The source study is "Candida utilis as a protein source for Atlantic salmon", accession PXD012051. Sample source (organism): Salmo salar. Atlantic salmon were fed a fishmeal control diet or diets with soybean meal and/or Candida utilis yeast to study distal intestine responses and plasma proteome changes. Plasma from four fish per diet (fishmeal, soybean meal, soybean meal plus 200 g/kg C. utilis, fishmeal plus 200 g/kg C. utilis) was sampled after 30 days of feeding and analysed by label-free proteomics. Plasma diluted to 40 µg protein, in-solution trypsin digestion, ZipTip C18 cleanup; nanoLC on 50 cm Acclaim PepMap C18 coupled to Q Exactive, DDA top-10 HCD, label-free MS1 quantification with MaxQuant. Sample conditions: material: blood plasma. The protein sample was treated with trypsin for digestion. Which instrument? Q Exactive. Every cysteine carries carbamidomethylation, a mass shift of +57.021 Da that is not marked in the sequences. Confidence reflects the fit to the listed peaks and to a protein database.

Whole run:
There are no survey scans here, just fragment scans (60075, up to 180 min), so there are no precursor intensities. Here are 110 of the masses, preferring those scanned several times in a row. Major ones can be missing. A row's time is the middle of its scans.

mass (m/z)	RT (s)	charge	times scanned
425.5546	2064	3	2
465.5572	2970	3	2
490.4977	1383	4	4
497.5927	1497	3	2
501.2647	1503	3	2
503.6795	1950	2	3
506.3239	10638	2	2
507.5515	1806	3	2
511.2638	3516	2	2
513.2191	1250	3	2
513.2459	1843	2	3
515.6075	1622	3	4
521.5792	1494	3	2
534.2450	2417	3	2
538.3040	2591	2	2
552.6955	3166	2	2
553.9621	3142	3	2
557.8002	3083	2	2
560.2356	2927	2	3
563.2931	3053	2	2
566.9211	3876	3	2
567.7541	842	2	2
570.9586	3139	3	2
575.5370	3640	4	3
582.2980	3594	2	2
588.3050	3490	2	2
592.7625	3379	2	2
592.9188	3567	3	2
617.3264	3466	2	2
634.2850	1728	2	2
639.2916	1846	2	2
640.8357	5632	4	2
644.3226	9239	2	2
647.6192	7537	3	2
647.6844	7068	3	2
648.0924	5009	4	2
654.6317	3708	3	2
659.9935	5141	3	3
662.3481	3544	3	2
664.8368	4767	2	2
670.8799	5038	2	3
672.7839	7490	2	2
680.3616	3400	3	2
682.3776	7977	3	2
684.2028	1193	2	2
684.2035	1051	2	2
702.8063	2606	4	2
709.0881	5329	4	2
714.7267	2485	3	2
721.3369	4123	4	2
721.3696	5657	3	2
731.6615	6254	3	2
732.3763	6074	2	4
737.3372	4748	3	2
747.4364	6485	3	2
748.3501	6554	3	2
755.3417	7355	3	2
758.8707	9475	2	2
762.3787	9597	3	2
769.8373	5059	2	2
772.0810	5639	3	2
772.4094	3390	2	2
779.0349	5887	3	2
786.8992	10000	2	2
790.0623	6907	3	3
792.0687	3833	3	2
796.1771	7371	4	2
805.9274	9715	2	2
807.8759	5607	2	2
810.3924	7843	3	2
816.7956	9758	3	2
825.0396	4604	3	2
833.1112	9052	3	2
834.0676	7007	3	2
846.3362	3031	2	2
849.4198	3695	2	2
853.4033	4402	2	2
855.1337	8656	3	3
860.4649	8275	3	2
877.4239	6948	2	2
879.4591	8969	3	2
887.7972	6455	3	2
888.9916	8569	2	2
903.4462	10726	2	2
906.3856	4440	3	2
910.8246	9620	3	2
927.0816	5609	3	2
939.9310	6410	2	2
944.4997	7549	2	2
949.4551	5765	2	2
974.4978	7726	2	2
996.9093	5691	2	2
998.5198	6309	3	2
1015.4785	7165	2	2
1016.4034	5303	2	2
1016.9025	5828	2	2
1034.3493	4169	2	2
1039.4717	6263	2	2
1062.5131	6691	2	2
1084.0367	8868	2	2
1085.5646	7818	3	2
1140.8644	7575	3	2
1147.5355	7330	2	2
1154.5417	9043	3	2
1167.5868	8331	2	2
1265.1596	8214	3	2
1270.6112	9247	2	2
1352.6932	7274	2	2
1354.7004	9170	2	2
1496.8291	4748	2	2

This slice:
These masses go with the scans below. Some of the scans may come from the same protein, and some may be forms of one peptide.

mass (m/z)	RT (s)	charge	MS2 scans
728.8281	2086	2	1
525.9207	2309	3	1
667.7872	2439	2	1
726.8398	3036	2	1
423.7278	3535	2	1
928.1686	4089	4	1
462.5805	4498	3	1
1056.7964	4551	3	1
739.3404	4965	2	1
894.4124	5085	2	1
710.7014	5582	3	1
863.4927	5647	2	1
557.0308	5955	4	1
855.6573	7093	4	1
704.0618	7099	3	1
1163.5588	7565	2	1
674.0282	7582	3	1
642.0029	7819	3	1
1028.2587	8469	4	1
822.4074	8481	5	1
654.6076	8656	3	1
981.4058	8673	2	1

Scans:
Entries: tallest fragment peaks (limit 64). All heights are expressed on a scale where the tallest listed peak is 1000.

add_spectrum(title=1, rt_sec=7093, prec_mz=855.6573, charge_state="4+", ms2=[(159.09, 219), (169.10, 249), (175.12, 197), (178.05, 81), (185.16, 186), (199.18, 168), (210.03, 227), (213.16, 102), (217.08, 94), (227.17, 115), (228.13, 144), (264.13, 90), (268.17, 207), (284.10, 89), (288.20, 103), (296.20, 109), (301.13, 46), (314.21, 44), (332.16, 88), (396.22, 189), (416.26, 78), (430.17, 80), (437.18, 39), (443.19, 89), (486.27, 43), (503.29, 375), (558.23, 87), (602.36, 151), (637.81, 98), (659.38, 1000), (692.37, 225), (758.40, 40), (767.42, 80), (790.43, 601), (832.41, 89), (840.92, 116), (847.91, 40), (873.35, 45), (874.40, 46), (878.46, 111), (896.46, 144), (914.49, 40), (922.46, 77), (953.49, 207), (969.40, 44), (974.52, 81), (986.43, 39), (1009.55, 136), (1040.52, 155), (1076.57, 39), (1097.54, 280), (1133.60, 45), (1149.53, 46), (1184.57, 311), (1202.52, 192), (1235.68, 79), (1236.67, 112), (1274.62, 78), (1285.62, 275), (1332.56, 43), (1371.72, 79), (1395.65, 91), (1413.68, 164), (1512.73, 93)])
Suggested sequence: WNEQGGNSLTDFVQYPAVQTSGSYMGVSQLR, confident
From: LOW QUALITY PROTEIN: uncharacterized protein (LOC106601675, A0ABM3EK03)
Labelled peaks: y1 (175.12), y2 (288.20), y3 (416.26), y4 (503.29), y5 (602.36), y6 (659.38), y7 (790.43), y8 (953.49), y9 (1040.52), y10 (1097.54), y11 (1184.57), y12 (1285.62), y13 (1413.68), y14 (1512.73), y16++ (840.92), y17++ (922.46), b2 (301.13), b3 (430.17), b4 (558.23), b8 (873.35), b9 (986.43), b11 (1202.52), y4-NH3 (486.27), y13-H2O (1395.65), y16-NH3++ (832.41), b2-NH3 (284.10), b9-NH3 (969.40), b12-NH3 (1332.56), internal PA (169.10), internal TD (217.08), internal VQ (228.13), internal PAV (268.17), internal YPA (332.16), internal PAVQ (396.22), immonium W (159.09)

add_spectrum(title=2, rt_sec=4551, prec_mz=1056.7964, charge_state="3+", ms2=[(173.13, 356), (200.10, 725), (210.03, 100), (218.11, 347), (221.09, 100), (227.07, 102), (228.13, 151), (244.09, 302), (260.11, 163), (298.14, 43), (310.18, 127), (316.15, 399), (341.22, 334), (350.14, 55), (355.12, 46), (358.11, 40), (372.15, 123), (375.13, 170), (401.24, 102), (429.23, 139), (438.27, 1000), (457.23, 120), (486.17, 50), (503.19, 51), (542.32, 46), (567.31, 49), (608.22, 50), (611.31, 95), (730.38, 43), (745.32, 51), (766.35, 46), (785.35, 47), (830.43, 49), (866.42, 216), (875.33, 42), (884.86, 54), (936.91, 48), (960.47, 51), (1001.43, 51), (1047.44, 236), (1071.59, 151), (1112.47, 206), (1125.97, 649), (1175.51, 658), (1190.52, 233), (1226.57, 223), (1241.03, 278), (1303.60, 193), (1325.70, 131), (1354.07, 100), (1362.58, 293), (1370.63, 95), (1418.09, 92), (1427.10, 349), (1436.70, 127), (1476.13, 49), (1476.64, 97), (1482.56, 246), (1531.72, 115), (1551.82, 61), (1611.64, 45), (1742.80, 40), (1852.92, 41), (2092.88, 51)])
Suggested sequence: YGEEEGSTFHETDERPIDSAVMQDQVQA, fairly confident
From: Phosphatidylcholine-sterol acyltransferase (lcat, A0A1S3KMB6)
Labelled peaks: y2 (218.11), b2 (221.09), b3 (350.14), b5 (608.22), b13 (1482.56), b18 (2092.88), b20++ (1125.97), b21++ (1175.51), b22++ (1241.03), b24++ (1362.58), b26++ (1476.13), y2-H2O (200.10), b25-NH3++ (1418.09), internal IDS-H2O (298.14), internal IDS (316.15), internal QDQ (372.15), internal MQD (375.13), internal MQDQ (503.19), b26++ isotope (1476.64)

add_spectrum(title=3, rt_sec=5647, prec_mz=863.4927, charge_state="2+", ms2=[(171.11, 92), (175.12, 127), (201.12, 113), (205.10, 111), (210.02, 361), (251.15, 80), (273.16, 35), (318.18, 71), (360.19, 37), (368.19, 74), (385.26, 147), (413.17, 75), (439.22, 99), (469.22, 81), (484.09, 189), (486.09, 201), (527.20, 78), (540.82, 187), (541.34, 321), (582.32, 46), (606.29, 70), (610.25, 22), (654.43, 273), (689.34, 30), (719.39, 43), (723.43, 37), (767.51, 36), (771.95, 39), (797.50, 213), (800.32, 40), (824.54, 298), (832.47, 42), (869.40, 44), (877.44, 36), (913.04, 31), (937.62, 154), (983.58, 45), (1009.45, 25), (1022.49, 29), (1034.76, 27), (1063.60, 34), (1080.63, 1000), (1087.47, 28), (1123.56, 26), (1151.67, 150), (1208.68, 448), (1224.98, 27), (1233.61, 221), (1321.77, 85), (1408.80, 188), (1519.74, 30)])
Suggested sequence: GFISLGAPWGGAVKPIR, fairly confident; else GFISLGAPWGGAVKPLR, doubtful
I/L variants: identical fragment masses.
From: Phosphatidylcholine-sterol acyltransferase (lcat, A0A1S3KMB6)
Labelled peaks, taking the likeliest candidate: y1 (175.12), y3 (385.26), y8 (797.50), y9 (983.58), y10 (1080.63), y10++ (540.82), y11 (1151.67), y12 (1208.68), y13 (1321.77), y14 (1408.80), b2 (205.10), b3 (318.18), y10-NH3 (1063.60), internal LG (171.11), internal IS (201.12), internal PWGGA (469.22)

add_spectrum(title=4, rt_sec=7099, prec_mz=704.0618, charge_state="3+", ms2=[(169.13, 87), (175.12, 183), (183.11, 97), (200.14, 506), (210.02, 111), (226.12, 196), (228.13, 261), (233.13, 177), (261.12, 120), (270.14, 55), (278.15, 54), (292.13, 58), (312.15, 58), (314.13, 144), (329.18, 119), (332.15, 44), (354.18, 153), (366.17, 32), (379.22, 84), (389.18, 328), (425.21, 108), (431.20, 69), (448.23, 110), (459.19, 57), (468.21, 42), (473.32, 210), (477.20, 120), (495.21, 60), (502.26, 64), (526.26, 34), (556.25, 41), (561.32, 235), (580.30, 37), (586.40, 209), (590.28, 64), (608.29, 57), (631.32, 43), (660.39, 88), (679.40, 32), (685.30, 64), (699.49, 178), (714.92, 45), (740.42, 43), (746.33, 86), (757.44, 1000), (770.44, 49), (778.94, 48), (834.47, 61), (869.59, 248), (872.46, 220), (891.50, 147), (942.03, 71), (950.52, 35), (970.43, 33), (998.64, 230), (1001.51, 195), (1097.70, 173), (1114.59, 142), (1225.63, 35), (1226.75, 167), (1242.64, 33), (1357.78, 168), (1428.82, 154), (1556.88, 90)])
Suggested sequence: NITPQQAMEVEGLLLGLKR, confident
From: Olfactomedin-4 (LOC106573648, A0A1S3MMF4)
Labelled peaks: y1 (175.12), y4 (473.32), y5 (586.40), y6 (699.49), y8 (869.59), y9 (998.64), y10 (1097.70), y11 (1226.75), y12 (1357.78), y12++ (679.40), y13 (1428.82), y13++ (714.92), y14 (1556.88), y14++ (778.94), y16++ (891.50), y17++ (942.03), b2 (228.13), b3 (329.18), y14-NH3++ (770.44), y15-NH3++ (834.47), b3-NH3 (312.15), a2 (200.14), internal PQ (226.12), internal PQQ (354.18), internal PQQA (425.21), internal PQQAM (556.25), internal PQQAME (685.30)

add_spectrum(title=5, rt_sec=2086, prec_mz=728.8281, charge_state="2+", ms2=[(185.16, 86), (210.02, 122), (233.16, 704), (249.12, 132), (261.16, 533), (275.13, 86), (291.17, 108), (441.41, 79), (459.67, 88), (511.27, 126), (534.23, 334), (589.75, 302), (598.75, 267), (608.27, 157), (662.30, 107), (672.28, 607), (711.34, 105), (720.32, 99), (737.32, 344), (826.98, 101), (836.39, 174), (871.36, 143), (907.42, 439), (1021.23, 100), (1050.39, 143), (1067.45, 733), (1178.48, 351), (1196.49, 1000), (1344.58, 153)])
Suggested sequence: IFECAVEHSAGSK with a sodium ion in place of a proton (+21.982 Da); the site is not settled, fairly confident
From: LOW QUALITY PROTEIN: uncharacterized protein (LOC106601675, A0ABM3EK03)
Labelled peaks: y3 (291.17), y7 (737.32), y8 (836.39), y9 (907.42), y10 (1067.45), y10++ (534.23), y11 (1196.49), y11++ (598.75), y12++ (672.28), b2 (261.16), b7 (871.36), y11-H2O (1178.48), y11-H2O++ (589.75), a2 (233.16), prec-NH3++ (720.32)

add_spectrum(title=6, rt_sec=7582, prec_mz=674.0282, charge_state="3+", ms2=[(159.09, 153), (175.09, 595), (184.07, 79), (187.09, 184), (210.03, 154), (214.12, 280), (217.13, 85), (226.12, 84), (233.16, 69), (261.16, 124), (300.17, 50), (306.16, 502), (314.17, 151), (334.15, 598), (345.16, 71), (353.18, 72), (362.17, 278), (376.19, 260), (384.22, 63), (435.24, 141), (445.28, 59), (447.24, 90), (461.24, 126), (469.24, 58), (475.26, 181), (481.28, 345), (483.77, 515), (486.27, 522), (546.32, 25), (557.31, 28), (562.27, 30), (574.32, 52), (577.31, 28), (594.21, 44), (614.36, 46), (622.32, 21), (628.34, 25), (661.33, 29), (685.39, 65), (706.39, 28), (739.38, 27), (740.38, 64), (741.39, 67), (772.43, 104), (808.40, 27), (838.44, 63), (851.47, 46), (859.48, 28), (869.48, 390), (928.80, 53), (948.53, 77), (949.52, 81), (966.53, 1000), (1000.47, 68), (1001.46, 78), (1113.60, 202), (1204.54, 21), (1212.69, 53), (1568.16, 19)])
Suggested sequence: FWLFDVVFPPSAKPQNK, confident
From: Phosphatidylcholine-sterol acyltransferase (lcat, A0A1S3KMB6)
Labelled peaks: y2 (261.16), y4 (486.27), y5 (614.36), y6 (685.39), y7 (772.43), y8 (869.48), y8++ (435.24), y9 (966.53), y9++ (483.77), y10 (1113.60), y10++ (557.31), b2 (334.15), b3 (447.24), b6 (808.40), y4-NH3 (469.24), y8-H2O (851.47), y9-H2O (948.53), y9-NH3 (949.52), y9-NH3++ (475.26), a2 (306.16), internal PQ (226.12), internal WL (300.17), internal DVV (314.17), internal PPSA (353.18), internal FDV (362.17), internal LFD (376.19), internal PSAK (384.22), internal FDVV (461.24), internal PPSAK (481.28), internal WLFD (562.27), immonium W (159.09)

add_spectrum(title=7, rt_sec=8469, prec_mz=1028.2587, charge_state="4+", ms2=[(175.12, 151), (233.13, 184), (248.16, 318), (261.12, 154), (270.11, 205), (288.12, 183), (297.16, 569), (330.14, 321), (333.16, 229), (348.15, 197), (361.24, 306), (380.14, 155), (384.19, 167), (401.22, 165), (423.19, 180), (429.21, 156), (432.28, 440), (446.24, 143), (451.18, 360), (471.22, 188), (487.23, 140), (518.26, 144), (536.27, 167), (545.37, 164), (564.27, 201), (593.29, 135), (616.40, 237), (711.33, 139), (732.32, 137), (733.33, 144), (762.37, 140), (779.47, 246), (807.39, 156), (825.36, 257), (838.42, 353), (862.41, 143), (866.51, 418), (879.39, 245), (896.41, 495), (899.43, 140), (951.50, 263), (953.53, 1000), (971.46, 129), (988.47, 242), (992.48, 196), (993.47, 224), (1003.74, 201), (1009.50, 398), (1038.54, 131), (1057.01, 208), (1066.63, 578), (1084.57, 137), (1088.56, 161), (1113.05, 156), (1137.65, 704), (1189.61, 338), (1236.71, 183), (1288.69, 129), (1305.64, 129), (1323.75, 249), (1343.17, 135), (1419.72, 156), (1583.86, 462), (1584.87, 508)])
Suggested sequence: VPGFGQTYSVEFLDTNKLSGYFHTMVTHLVNMGYVR picked at isotope +2, leaning; else VPGFGQTYSVEFLDTN[Deamidated]KLSGYFHTMVTHLVNMGYVR picked at isotope +1, doubtful
Deamidation and a 13C precursor both add about 1 Da.
From: Phosphatidylcholine-sterol acyltransferase (lcat, A0A1S3KMB6)
Labelled peaks, taking the likeliest candidate: y1 (175.12), y7 (838.42), y8 (951.50), y9 (1088.56), y10 (1189.61), y11 (1288.69), y12 (1419.72), y19++ (1113.05), b4 (401.22), y9-NH3++ (536.27)

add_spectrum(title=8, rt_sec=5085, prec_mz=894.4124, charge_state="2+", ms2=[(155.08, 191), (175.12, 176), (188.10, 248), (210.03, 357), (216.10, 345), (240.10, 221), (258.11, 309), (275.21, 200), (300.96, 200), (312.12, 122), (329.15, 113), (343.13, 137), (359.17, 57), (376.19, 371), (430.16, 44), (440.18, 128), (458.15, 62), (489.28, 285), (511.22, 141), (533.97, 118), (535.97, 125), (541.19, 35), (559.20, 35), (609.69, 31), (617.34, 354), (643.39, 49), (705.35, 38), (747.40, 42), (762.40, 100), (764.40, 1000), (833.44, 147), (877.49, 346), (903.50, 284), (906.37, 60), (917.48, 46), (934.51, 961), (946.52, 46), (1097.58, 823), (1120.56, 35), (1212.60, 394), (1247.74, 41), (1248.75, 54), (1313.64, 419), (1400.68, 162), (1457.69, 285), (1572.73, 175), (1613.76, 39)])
Suggested sequence: NTDGSTDYGIFQINSR, confident
From: lysozyme (LYSC2, B5XA65)
Labelled peaks: y1 (175.12), y3 (376.19), y4 (489.28), y5 (617.34), y6 (764.40), y7 (877.49), y8 (934.51), y9 (1097.58), y10 (1212.60), y11 (1313.64), y12 (1400.68), y13 (1457.69), y14 (1572.73), b2 (216.10), y3-NH3 (359.17), y8-NH3 (917.48), b5-NH3 (458.15), b6-NH3 (559.20), a2 (188.10)

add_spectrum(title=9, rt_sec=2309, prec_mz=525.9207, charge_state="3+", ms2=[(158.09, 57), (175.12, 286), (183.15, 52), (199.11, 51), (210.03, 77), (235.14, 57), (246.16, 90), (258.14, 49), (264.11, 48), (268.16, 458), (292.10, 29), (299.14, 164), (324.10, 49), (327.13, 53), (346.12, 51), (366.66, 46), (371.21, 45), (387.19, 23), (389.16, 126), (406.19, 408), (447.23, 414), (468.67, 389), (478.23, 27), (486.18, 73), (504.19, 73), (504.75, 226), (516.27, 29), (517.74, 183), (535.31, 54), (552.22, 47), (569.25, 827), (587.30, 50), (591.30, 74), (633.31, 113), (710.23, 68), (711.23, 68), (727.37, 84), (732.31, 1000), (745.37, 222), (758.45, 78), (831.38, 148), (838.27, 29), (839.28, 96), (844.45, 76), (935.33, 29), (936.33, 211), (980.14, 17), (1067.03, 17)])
Suggested sequence: LKTEDSAVYYCAR, confident
From: LOW QUALITY PROTEIN: uncharacterized protein (LOC106601675, A0ABM3EK03)
Labelled peaks: y1 (175.12), y2 (246.16), y3 (406.19), y4 (569.25), y5 (732.31), y5++ (366.66), y6 (831.38), b5 (587.30), b7 (745.37), b8 (844.45), y1-NH3 (158.09), y3-NH3 (389.16), y4-NH3 (552.22), b7-H2O (727.37), internal SAV (258.14), internal YY-CO (299.14), internal YC (324.10), internal YY (327.13), internal TED (346.12)

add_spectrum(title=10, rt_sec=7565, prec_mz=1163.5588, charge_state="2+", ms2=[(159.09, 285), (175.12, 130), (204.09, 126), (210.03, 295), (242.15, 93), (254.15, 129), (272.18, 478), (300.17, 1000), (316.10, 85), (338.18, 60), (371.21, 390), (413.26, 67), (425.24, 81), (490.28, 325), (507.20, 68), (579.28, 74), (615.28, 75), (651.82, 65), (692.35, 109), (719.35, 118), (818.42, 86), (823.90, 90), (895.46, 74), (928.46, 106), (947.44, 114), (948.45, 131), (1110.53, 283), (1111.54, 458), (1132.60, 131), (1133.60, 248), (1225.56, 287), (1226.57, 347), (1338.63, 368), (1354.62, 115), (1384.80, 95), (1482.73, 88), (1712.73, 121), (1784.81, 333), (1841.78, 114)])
Suggested sequence: LWLQPTTMQDAGQYICMLR picked at isotope +1, leaning; else LWLQ[Deamidated]PTTMQDAGQYICMLR, doubtful
Deamidation and a 13C precursor both add about 1 Da.
From: Interleukin 1 receptor accessory protein (il-1racp, Q70YG5)
Labelled peaks, taking the likeliest candidate: y1 (175.12), y4 (579.28), y5 (692.35), y9 (1111.54), y10 (1226.57), y11 (1354.62), y15 (1784.81), b2 (300.17), b3 (413.26), a2 (272.18), internal LQ (242.15), immonium W (159.09)

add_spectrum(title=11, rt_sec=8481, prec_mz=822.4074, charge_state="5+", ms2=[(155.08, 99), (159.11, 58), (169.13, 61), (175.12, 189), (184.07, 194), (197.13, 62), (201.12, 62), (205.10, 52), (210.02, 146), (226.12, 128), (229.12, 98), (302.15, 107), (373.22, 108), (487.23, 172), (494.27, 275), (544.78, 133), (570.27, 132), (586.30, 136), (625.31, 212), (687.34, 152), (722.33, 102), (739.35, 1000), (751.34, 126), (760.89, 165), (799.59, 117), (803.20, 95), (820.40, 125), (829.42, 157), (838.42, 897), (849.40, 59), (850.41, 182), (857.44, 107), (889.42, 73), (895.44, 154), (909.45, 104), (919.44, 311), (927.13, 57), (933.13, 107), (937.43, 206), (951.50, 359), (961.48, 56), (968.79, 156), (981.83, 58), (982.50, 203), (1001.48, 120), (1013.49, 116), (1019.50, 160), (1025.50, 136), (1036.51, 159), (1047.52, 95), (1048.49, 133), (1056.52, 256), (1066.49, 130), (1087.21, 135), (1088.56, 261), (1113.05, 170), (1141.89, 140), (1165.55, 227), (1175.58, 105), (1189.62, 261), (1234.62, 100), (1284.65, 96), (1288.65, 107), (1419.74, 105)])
Suggested sequence: VPGFGQTYSVEFLDTNKLSGYFHTMVTHLVNMGYVR, confident
From: Phosphatidylcholine-sterol acyltransferase (lcat, A0A1S3KMB6)
Labelled peaks: y1 (175.12), y4 (494.27), y5 (625.31), y6 (739.35), y7 (838.42), y8 (951.50), y9 (1088.56), y9++ (544.78), y10 (1189.62), y12 (1419.74), y13++ (760.89), y14++ (829.42), y18++ (1056.52), y19++ (1113.05), y22++ (1284.65), y25+++ (981.83), b2 (197.13), b6 (586.30), b7 (687.34), b8 (850.41), b9 (937.43), b10 (1036.51), b11 (1165.55), y6-NH3 (722.33), y14-H2O++ (820.40), y18-H2O++ (1047.52), b9-H2O (919.44), b10-NH3 (1019.50), a2 (169.13), a9 (909.45), internal PG (155.08), internal LS (201.12), internal GF (205.10), internal VE (229.12), internal PGF (302.15), internal PGFGQ (487.23)

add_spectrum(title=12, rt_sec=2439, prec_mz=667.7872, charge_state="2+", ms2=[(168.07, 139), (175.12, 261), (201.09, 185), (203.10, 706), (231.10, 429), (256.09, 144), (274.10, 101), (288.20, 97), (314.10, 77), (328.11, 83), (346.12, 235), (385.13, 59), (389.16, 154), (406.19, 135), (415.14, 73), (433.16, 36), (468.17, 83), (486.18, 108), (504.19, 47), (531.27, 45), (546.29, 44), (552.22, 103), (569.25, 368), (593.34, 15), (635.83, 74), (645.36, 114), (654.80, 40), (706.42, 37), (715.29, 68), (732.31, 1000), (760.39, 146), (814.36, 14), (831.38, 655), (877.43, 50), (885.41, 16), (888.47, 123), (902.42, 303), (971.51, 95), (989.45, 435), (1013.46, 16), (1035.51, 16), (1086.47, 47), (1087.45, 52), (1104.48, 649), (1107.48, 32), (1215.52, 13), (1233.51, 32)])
Relative to scan 9, the neutral mass is about 241.18 Da lighter. The peaks in common include that scan's y1, y3, y4, y5 and y6. Moved by the same mass: that scan's b5 to 346.12 (b3 here), b7 to 504.19 (b5 here).
Suggested sequence: TEDSAVYYCAR, confident
From: LOW QUALITY PROTEIN: uncharacterized protein (LOC106601675, A0ABM3EK03)
Labelled peaks: y1 (175.12), y3 (406.19), y4 (569.25), y5 (732.31), y6 (831.38), y7 (902.42), y8 (989.45), y9 (1104.48), y10 (1233.51), b2 (231.10), b3 (346.12), b4 (433.16), b5 (504.19), y3-NH3 (389.16), y4-NH3 (552.22), y5-NH3 (715.29), y6-NH3 (814.36), y9-H2O (1086.47), y9-NH3 (1087.45), y10-H2O (1215.52), b3-H2O (328.11), b4-H2O (415.14), b5-H2O (486.18), a2 (203.10), internal DSA-H2O (256.09), internal DSA (274.10)
Apparently also in the isolation window: AEVM[Oxidation]KDVEELR [z=2] - b2 (201.09), y2 (288.20), y4 (546.29), y5 (645.36), y6 (760.39), y7 (888.47), y8 (1035.51)

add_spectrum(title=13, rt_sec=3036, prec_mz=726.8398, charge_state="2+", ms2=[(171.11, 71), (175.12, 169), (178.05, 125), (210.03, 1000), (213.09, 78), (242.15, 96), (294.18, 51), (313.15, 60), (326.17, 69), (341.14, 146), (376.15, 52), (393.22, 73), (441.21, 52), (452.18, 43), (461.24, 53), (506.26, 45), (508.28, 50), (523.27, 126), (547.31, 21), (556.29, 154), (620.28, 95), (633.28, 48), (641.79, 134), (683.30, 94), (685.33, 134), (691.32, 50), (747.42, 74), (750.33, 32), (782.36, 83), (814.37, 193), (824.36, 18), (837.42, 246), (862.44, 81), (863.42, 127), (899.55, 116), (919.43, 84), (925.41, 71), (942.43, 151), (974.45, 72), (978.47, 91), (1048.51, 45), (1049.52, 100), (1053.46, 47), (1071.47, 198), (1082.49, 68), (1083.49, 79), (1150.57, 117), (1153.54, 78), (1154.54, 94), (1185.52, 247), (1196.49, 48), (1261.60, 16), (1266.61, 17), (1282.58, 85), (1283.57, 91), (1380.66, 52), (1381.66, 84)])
Suggested sequence: VAPNEQEEYFAR, confident
From: Phosphatidylcholine-sterol acyltransferase (lcat, A0A1S3KMB6)
Labelled peaks: y1 (175.12), y3 (393.22), y4 (556.29), y5 (685.33), y6 (814.37), y7 (942.43), y8 (1071.47), y9 (1185.52), y10 (1282.58), y10++ (641.79), b2 (171.11), y7-NH3 (925.41), y8-H2O (1053.46), y10-NH3++ (633.28), b7-H2O (750.33), internal PNE (341.14)

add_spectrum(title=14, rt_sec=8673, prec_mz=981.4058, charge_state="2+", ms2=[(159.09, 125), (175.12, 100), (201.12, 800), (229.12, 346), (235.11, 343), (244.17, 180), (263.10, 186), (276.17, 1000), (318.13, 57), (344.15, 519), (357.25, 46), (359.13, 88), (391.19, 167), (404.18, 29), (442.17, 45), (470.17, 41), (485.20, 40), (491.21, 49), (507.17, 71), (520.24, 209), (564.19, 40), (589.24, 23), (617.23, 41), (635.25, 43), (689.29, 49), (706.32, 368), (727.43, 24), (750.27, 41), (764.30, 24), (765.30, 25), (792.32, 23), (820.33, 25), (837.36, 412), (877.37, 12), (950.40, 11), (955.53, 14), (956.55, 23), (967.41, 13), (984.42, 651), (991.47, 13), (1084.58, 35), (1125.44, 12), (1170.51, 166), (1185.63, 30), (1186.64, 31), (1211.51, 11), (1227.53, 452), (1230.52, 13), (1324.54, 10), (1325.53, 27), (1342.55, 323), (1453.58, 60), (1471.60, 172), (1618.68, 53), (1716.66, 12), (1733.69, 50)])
Suggested sequence: DIDFEDGWFMWEDTR, confident
From: Phosphatidylcholine-sterol acyltransferase (lcat, A0A1S3KMB6)
Labelled peaks: y1 (175.12), y2 (276.17), y3 (391.19), y4 (520.24), y5 (706.32), y6 (837.36), y7 (984.42), y8 (1170.51), y9 (1227.53), y10 (1342.55), y11 (1471.60), y13 (1733.69), b2 (229.12), b3 (344.15), b4 (491.21), b9 (1125.44), y5-NH3 (689.29), y6-NH3 (820.33), y7-NH3 (967.41), y10-H2O (1324.54), y10-NH3 (1325.53), y11-H2O (1453.58), y13-NH3 (1716.66), a2 (201.12), internal DF-CO (235.11), internal DF (263.10), internal MW (318.13), internal DGW (359.13), immonium W (159.09)

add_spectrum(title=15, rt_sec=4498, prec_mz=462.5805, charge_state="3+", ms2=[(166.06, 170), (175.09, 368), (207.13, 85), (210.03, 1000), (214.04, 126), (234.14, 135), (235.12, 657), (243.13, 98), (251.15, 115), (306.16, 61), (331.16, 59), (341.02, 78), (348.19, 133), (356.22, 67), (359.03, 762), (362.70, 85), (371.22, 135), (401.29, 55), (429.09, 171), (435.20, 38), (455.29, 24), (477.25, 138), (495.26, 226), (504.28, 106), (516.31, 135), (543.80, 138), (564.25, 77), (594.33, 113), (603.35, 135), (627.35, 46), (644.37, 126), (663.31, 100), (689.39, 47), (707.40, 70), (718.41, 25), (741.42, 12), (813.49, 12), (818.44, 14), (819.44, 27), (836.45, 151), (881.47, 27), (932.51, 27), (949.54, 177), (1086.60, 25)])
Suggested sequence: AMPHLEIVFNSK, confident
From: Phosphatidylcholine-sterol acyltransferase (lcat, A0A1S3KMB6)
Labelled peaks: y2 (234.14), y3 (348.19), y4 (495.26), y5 (594.33), y6 (707.40), y7 (836.45), y8 (949.54), y9 (1086.60), y9++ (543.80), y3-NH3 (331.16), y4-H2O (477.25), y6-H2O (689.39), y7-H2O (818.44), y8-NH3 (932.51), a2 (175.09), internal LEI (356.22), internal LEIV (455.29)

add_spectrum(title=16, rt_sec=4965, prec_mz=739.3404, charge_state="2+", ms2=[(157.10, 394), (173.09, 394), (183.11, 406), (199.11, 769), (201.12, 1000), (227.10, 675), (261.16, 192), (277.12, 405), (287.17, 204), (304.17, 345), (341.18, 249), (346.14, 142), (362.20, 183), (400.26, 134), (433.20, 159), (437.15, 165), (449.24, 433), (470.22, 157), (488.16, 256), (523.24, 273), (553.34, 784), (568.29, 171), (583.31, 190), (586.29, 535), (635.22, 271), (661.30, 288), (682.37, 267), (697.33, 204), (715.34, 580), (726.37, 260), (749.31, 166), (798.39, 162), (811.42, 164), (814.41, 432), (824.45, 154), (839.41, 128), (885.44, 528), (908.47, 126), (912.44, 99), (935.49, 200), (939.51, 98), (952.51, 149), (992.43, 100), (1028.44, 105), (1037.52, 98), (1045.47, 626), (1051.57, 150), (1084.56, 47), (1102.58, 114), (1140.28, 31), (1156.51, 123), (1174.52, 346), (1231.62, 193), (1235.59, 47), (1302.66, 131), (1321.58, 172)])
Suggested sequence: [Carbamyl]-IFECAVEHSAGSK, fairly confident
From: LOW QUALITY PROTEIN: uncharacterized protein (LOC106601675, A0ABM3EK03)
Labelled peaks: y4 (362.20), y5 (449.24), y6 (586.29), y7 (715.34), y8 (814.41), y9 (885.44), y10 (1045.47), y10++ (523.24), y11 (1174.52), y12 (1321.58), y12++ (661.30), b1 (157.10), b2 (304.17), y6-H2O (568.29), y7-H2O (697.33), y10-NH3 (1028.44), y11-H2O (1156.51), internal FEC (437.15)

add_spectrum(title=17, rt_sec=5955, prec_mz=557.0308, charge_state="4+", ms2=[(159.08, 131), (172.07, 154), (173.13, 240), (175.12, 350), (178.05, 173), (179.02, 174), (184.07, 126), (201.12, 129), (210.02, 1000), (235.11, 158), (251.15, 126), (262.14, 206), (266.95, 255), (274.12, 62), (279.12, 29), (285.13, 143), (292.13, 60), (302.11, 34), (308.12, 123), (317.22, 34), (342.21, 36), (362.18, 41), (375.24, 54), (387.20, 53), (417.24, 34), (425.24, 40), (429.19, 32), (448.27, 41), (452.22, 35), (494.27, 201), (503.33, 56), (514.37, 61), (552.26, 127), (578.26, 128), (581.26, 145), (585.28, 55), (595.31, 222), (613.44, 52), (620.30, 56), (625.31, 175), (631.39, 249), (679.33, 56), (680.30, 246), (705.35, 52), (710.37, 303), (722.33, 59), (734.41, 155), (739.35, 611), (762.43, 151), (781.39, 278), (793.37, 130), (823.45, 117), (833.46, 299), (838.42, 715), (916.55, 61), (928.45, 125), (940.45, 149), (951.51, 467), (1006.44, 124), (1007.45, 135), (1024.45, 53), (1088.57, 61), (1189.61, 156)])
Compared with scan 11, the neutral mass is about 1882.91 Da lighter. The peaks in common include scan 11's y1, y4, y5, y6, y7, y8, y9 and y10.
Suggested sequence: LSGYFHTMVTHLVNMGYVR, confident
From: Phosphatidylcholine-sterol acyltransferase (lcat, A0A1S3KMB6)
Labelled peaks: y1 (175.12), y4 (494.27), y5 (625.31), y6 (739.35), y7 (838.42), y8 (951.51), y9 (1088.57), y10 (1189.61), y10++ (595.31), y12++ (710.37), b2 (201.12), y6-NH3 (722.33), a2 (173.13), internal SGY (308.12)

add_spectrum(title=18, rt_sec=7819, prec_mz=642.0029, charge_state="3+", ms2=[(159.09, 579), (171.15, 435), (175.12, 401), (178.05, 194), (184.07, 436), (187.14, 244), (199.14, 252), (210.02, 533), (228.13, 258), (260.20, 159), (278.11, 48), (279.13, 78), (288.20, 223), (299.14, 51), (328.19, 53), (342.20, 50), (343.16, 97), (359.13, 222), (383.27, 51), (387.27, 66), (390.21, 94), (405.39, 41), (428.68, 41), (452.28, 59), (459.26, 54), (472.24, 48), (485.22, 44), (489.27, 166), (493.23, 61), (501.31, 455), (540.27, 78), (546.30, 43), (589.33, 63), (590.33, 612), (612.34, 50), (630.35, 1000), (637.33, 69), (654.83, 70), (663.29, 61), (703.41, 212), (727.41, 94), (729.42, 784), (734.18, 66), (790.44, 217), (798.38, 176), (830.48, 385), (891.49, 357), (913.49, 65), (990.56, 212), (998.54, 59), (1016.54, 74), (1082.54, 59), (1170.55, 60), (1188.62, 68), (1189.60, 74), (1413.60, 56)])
Suggested sequence: VVLNYFGDWTVENVLR, confident
From: Interleukin 1 receptor accessory protein (il-1racp, Q70YG5)
Labelled peaks: y1 (175.12), y2 (288.20), y3 (387.27), y4 (501.31), y5 (630.35), y6 (729.42), y7 (830.48), y8 (1016.54), b2 (199.14), b5 (589.33), y5-H2O (612.34), y8-H2O (998.54), y13-NH3++ (798.38), a2 (171.15), internal LN (228.13), internal NY (278.11), internal VEN (343.16), internal GDW (359.13), immonium W (159.09)

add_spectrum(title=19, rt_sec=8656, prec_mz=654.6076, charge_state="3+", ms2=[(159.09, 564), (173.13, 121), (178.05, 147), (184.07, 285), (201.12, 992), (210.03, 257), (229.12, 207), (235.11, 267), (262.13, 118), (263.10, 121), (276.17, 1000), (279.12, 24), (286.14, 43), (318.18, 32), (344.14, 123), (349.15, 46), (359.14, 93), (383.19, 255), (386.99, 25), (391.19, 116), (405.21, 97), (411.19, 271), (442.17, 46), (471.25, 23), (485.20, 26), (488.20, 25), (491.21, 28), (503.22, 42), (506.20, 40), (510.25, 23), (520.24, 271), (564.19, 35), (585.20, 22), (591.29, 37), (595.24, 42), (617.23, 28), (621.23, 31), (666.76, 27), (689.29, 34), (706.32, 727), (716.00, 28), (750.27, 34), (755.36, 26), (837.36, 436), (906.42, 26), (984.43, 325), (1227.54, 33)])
Same neutral mass as scan 14, in a different charge state and at about the same time. Shared peaks include scan 14's b3, b4, y2, y3, y4, y5, y6 and y7.
Suggested sequence: DIDFEDGWFMWEDTR, confident
From: Phosphatidylcholine-sterol acyltransferase (lcat, A0A1S3KMB6)
Labelled peaks: y2 (276.17), y3 (391.19), y4 (520.24), y5 (706.32), y6 (837.36), y7 (984.43), b2 (229.12), b3 (344.14), b4 (491.21), y5-NH3 (689.29), a2 (201.12), internal DF-CO (235.11), internal DF (263.10), internal FM (279.12), internal DGW (359.14), internal DGWF (506.20), immonium W (159.09)

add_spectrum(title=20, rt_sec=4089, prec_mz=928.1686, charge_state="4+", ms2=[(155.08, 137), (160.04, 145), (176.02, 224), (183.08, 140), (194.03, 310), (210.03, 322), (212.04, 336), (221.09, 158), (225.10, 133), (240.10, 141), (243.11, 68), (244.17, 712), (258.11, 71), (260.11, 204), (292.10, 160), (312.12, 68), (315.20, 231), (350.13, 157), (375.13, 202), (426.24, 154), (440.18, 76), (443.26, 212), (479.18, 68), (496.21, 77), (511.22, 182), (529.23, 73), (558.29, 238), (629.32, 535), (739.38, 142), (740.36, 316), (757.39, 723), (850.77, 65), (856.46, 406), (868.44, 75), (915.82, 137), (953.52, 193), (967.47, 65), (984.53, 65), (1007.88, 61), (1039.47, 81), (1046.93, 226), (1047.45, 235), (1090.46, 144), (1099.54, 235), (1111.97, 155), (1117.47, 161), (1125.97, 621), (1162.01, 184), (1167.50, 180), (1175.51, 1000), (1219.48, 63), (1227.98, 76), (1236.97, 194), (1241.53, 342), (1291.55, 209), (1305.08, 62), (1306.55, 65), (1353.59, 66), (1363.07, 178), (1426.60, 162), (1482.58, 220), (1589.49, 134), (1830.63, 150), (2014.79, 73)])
Suggested sequence: YGEEEGSTFHETDERPIDSAVMQDQVQADQAPK picked at isotope +2, confident
From: Phosphatidylcholine-sterol acyltransferase (lcat, A0A1S3KMB6)
Labelled peaks: y2 (244.17), y3 (315.20), y4 (443.26), y5 (558.29), y6 (629.32), y7 (757.39), y8 (856.46), y9 (984.53), y10 (1099.54), b2 (221.09), b3 (350.13), b4 (479.18), b13 (1482.58), b18++ (1046.93), b19++ (1090.46), b20++ (1125.97), b21++ (1175.51), b23++ (1305.08), b25++ (1426.60), y4-NH3 (426.24), y7-H2O (739.38), y7-NH3 (740.36), y9-NH3 (967.47), b20-NH3++ (1117.47), b24-H2O++ (1353.59), internal MQ (260.11), internal MQD (375.13)

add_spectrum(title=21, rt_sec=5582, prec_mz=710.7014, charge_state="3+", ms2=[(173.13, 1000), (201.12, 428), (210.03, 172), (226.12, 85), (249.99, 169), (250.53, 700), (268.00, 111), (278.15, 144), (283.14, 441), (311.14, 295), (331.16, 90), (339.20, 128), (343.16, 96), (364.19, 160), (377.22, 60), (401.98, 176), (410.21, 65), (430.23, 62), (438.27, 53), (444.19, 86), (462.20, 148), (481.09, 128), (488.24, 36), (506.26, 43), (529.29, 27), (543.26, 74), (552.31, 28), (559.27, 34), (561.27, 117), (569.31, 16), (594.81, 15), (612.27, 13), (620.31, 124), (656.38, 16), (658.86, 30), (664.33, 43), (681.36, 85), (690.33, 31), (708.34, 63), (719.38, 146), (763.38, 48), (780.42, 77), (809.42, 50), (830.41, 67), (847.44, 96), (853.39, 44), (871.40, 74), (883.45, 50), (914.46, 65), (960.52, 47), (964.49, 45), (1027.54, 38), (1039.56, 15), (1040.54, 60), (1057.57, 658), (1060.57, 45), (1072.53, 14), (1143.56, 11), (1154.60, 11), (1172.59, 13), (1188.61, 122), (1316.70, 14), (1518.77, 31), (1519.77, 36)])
Suggested sequence: unidentified

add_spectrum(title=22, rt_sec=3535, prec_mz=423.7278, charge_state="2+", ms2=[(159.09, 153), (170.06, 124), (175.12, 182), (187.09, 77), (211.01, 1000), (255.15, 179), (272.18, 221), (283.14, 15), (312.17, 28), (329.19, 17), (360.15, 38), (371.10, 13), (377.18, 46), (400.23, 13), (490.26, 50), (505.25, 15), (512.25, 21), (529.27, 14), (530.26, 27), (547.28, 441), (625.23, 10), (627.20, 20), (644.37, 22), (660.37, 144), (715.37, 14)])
Suggested sequence: WLGSVER, confident
From: LOW QUALITY PROTEIN: zinc finger protein with KRAB and SCAN domains 1-like (LOC123723942, A0ABM3ECB9)
Labelled peaks: y1 (175.12), y4 (490.26), y5 (547.28), y6 (660.37), y5-H2O (529.27), y5-NH3 (530.26), a2 (272.18), a3 (329.19), immonium W (159.09)

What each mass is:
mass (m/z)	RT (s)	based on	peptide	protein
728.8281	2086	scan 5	IFECAVEHSAGSK + a sodium ion in place of a proton (+21.982 Da) (site open)	LOW QUALITY PROTEIN: uncharacterized protein (A0ABM3EK03)
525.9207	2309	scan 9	LKTEDSAVYYCAR	LOW QUALITY PROTEIN: uncharacterized protein (A0ABM3EK03)
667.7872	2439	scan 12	TEDSAVYYCAR	LOW QUALITY PROTEIN: uncharacterized protein (A0ABM3EK03)
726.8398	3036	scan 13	VAPNEQEEYFAR	lcat
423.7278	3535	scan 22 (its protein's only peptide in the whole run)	WLGSVER	LOW QUALITY PROTEIN: zinc finger protein with KRAB and SCAN domains 1-like (A0ABM3ECB9) (rests on one peptide)
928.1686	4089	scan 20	YGEEEGSTFHETDERPIDSAVMQDQVQADQAPK picked at isotope +2	lcat
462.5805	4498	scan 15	AMPHLEIVFNSK	lcat
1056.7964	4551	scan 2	YGEEEGSTFHETDERPIDSAVMQDQVQA	lcat
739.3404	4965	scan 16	[Carbamyl]-IFECAVEHSAGSK	LOW QUALITY PROTEIN: uncharacterized protein (A0ABM3EK03)
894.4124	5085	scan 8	NTDGSTDYGIFQINSR	LYSC2
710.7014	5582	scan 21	unknown	-
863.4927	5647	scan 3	GFISLGAPWGGAVKPIR	lcat
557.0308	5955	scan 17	LSGYFHTMVTHLVNMGYVR	lcat
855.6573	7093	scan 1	WNEQGGNSLTDFVQYPAVQTSGSYMGVSQLR	LOW QUALITY PROTEIN: uncharacterized protein (A0ABM3EK03)
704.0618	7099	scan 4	NITPQQAMEVEGLLLGLKR	Olfactomedin-4 (A0A1S3MMF4)
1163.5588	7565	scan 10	LWLQPTTMQDAGQYICMLR picked at isotope +1 (uncertain)	il-1racp
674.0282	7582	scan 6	FWLFDVVFPPSAKPQNK	lcat
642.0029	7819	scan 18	VVLNYFGDWTVENVLR	il-1racp
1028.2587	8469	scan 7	VPGFGQTYSVEFLDTNKLSGYFHTMVTHLVNMGYVR picked at isotope +2 (uncertain)	lcat
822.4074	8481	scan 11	VPGFGQTYSVEFLDTNKLSGYFHTMVTHLVNMGYVR	lcat
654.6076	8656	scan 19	DIDFEDGWFMWEDTR	lcat
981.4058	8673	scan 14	DIDFEDGWFMWEDTR	lcat

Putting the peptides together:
- Scans 1, 5, 9, 12 and 16: 4 peptides of LOW QUALITY PROTEIN: uncharacterized protein (LOC106601675, A0ABM3EK03). These scans cover residues 100-112, 174-204 and 214-226 of its 2529 residues.
- Scans 2, 3, 6, 7, 11, 13, 14, 15, 17, 19 and 20: 9 peptides of Phosphatidylcholine-sterol acyltransferase (lcat, A0A1S3KMB6). These scans cover residues 23-39, 123-158, 171-182, 228-244, 307-321, 397-408 and 421-453 of its 456 residues.
- Scans 10 and 18: 2 peptides of Interleukin 1 receptor accessory protein (il-1racp, Q70YG5). These scans cover residues 111-129 and 318-333 of its 568 residues.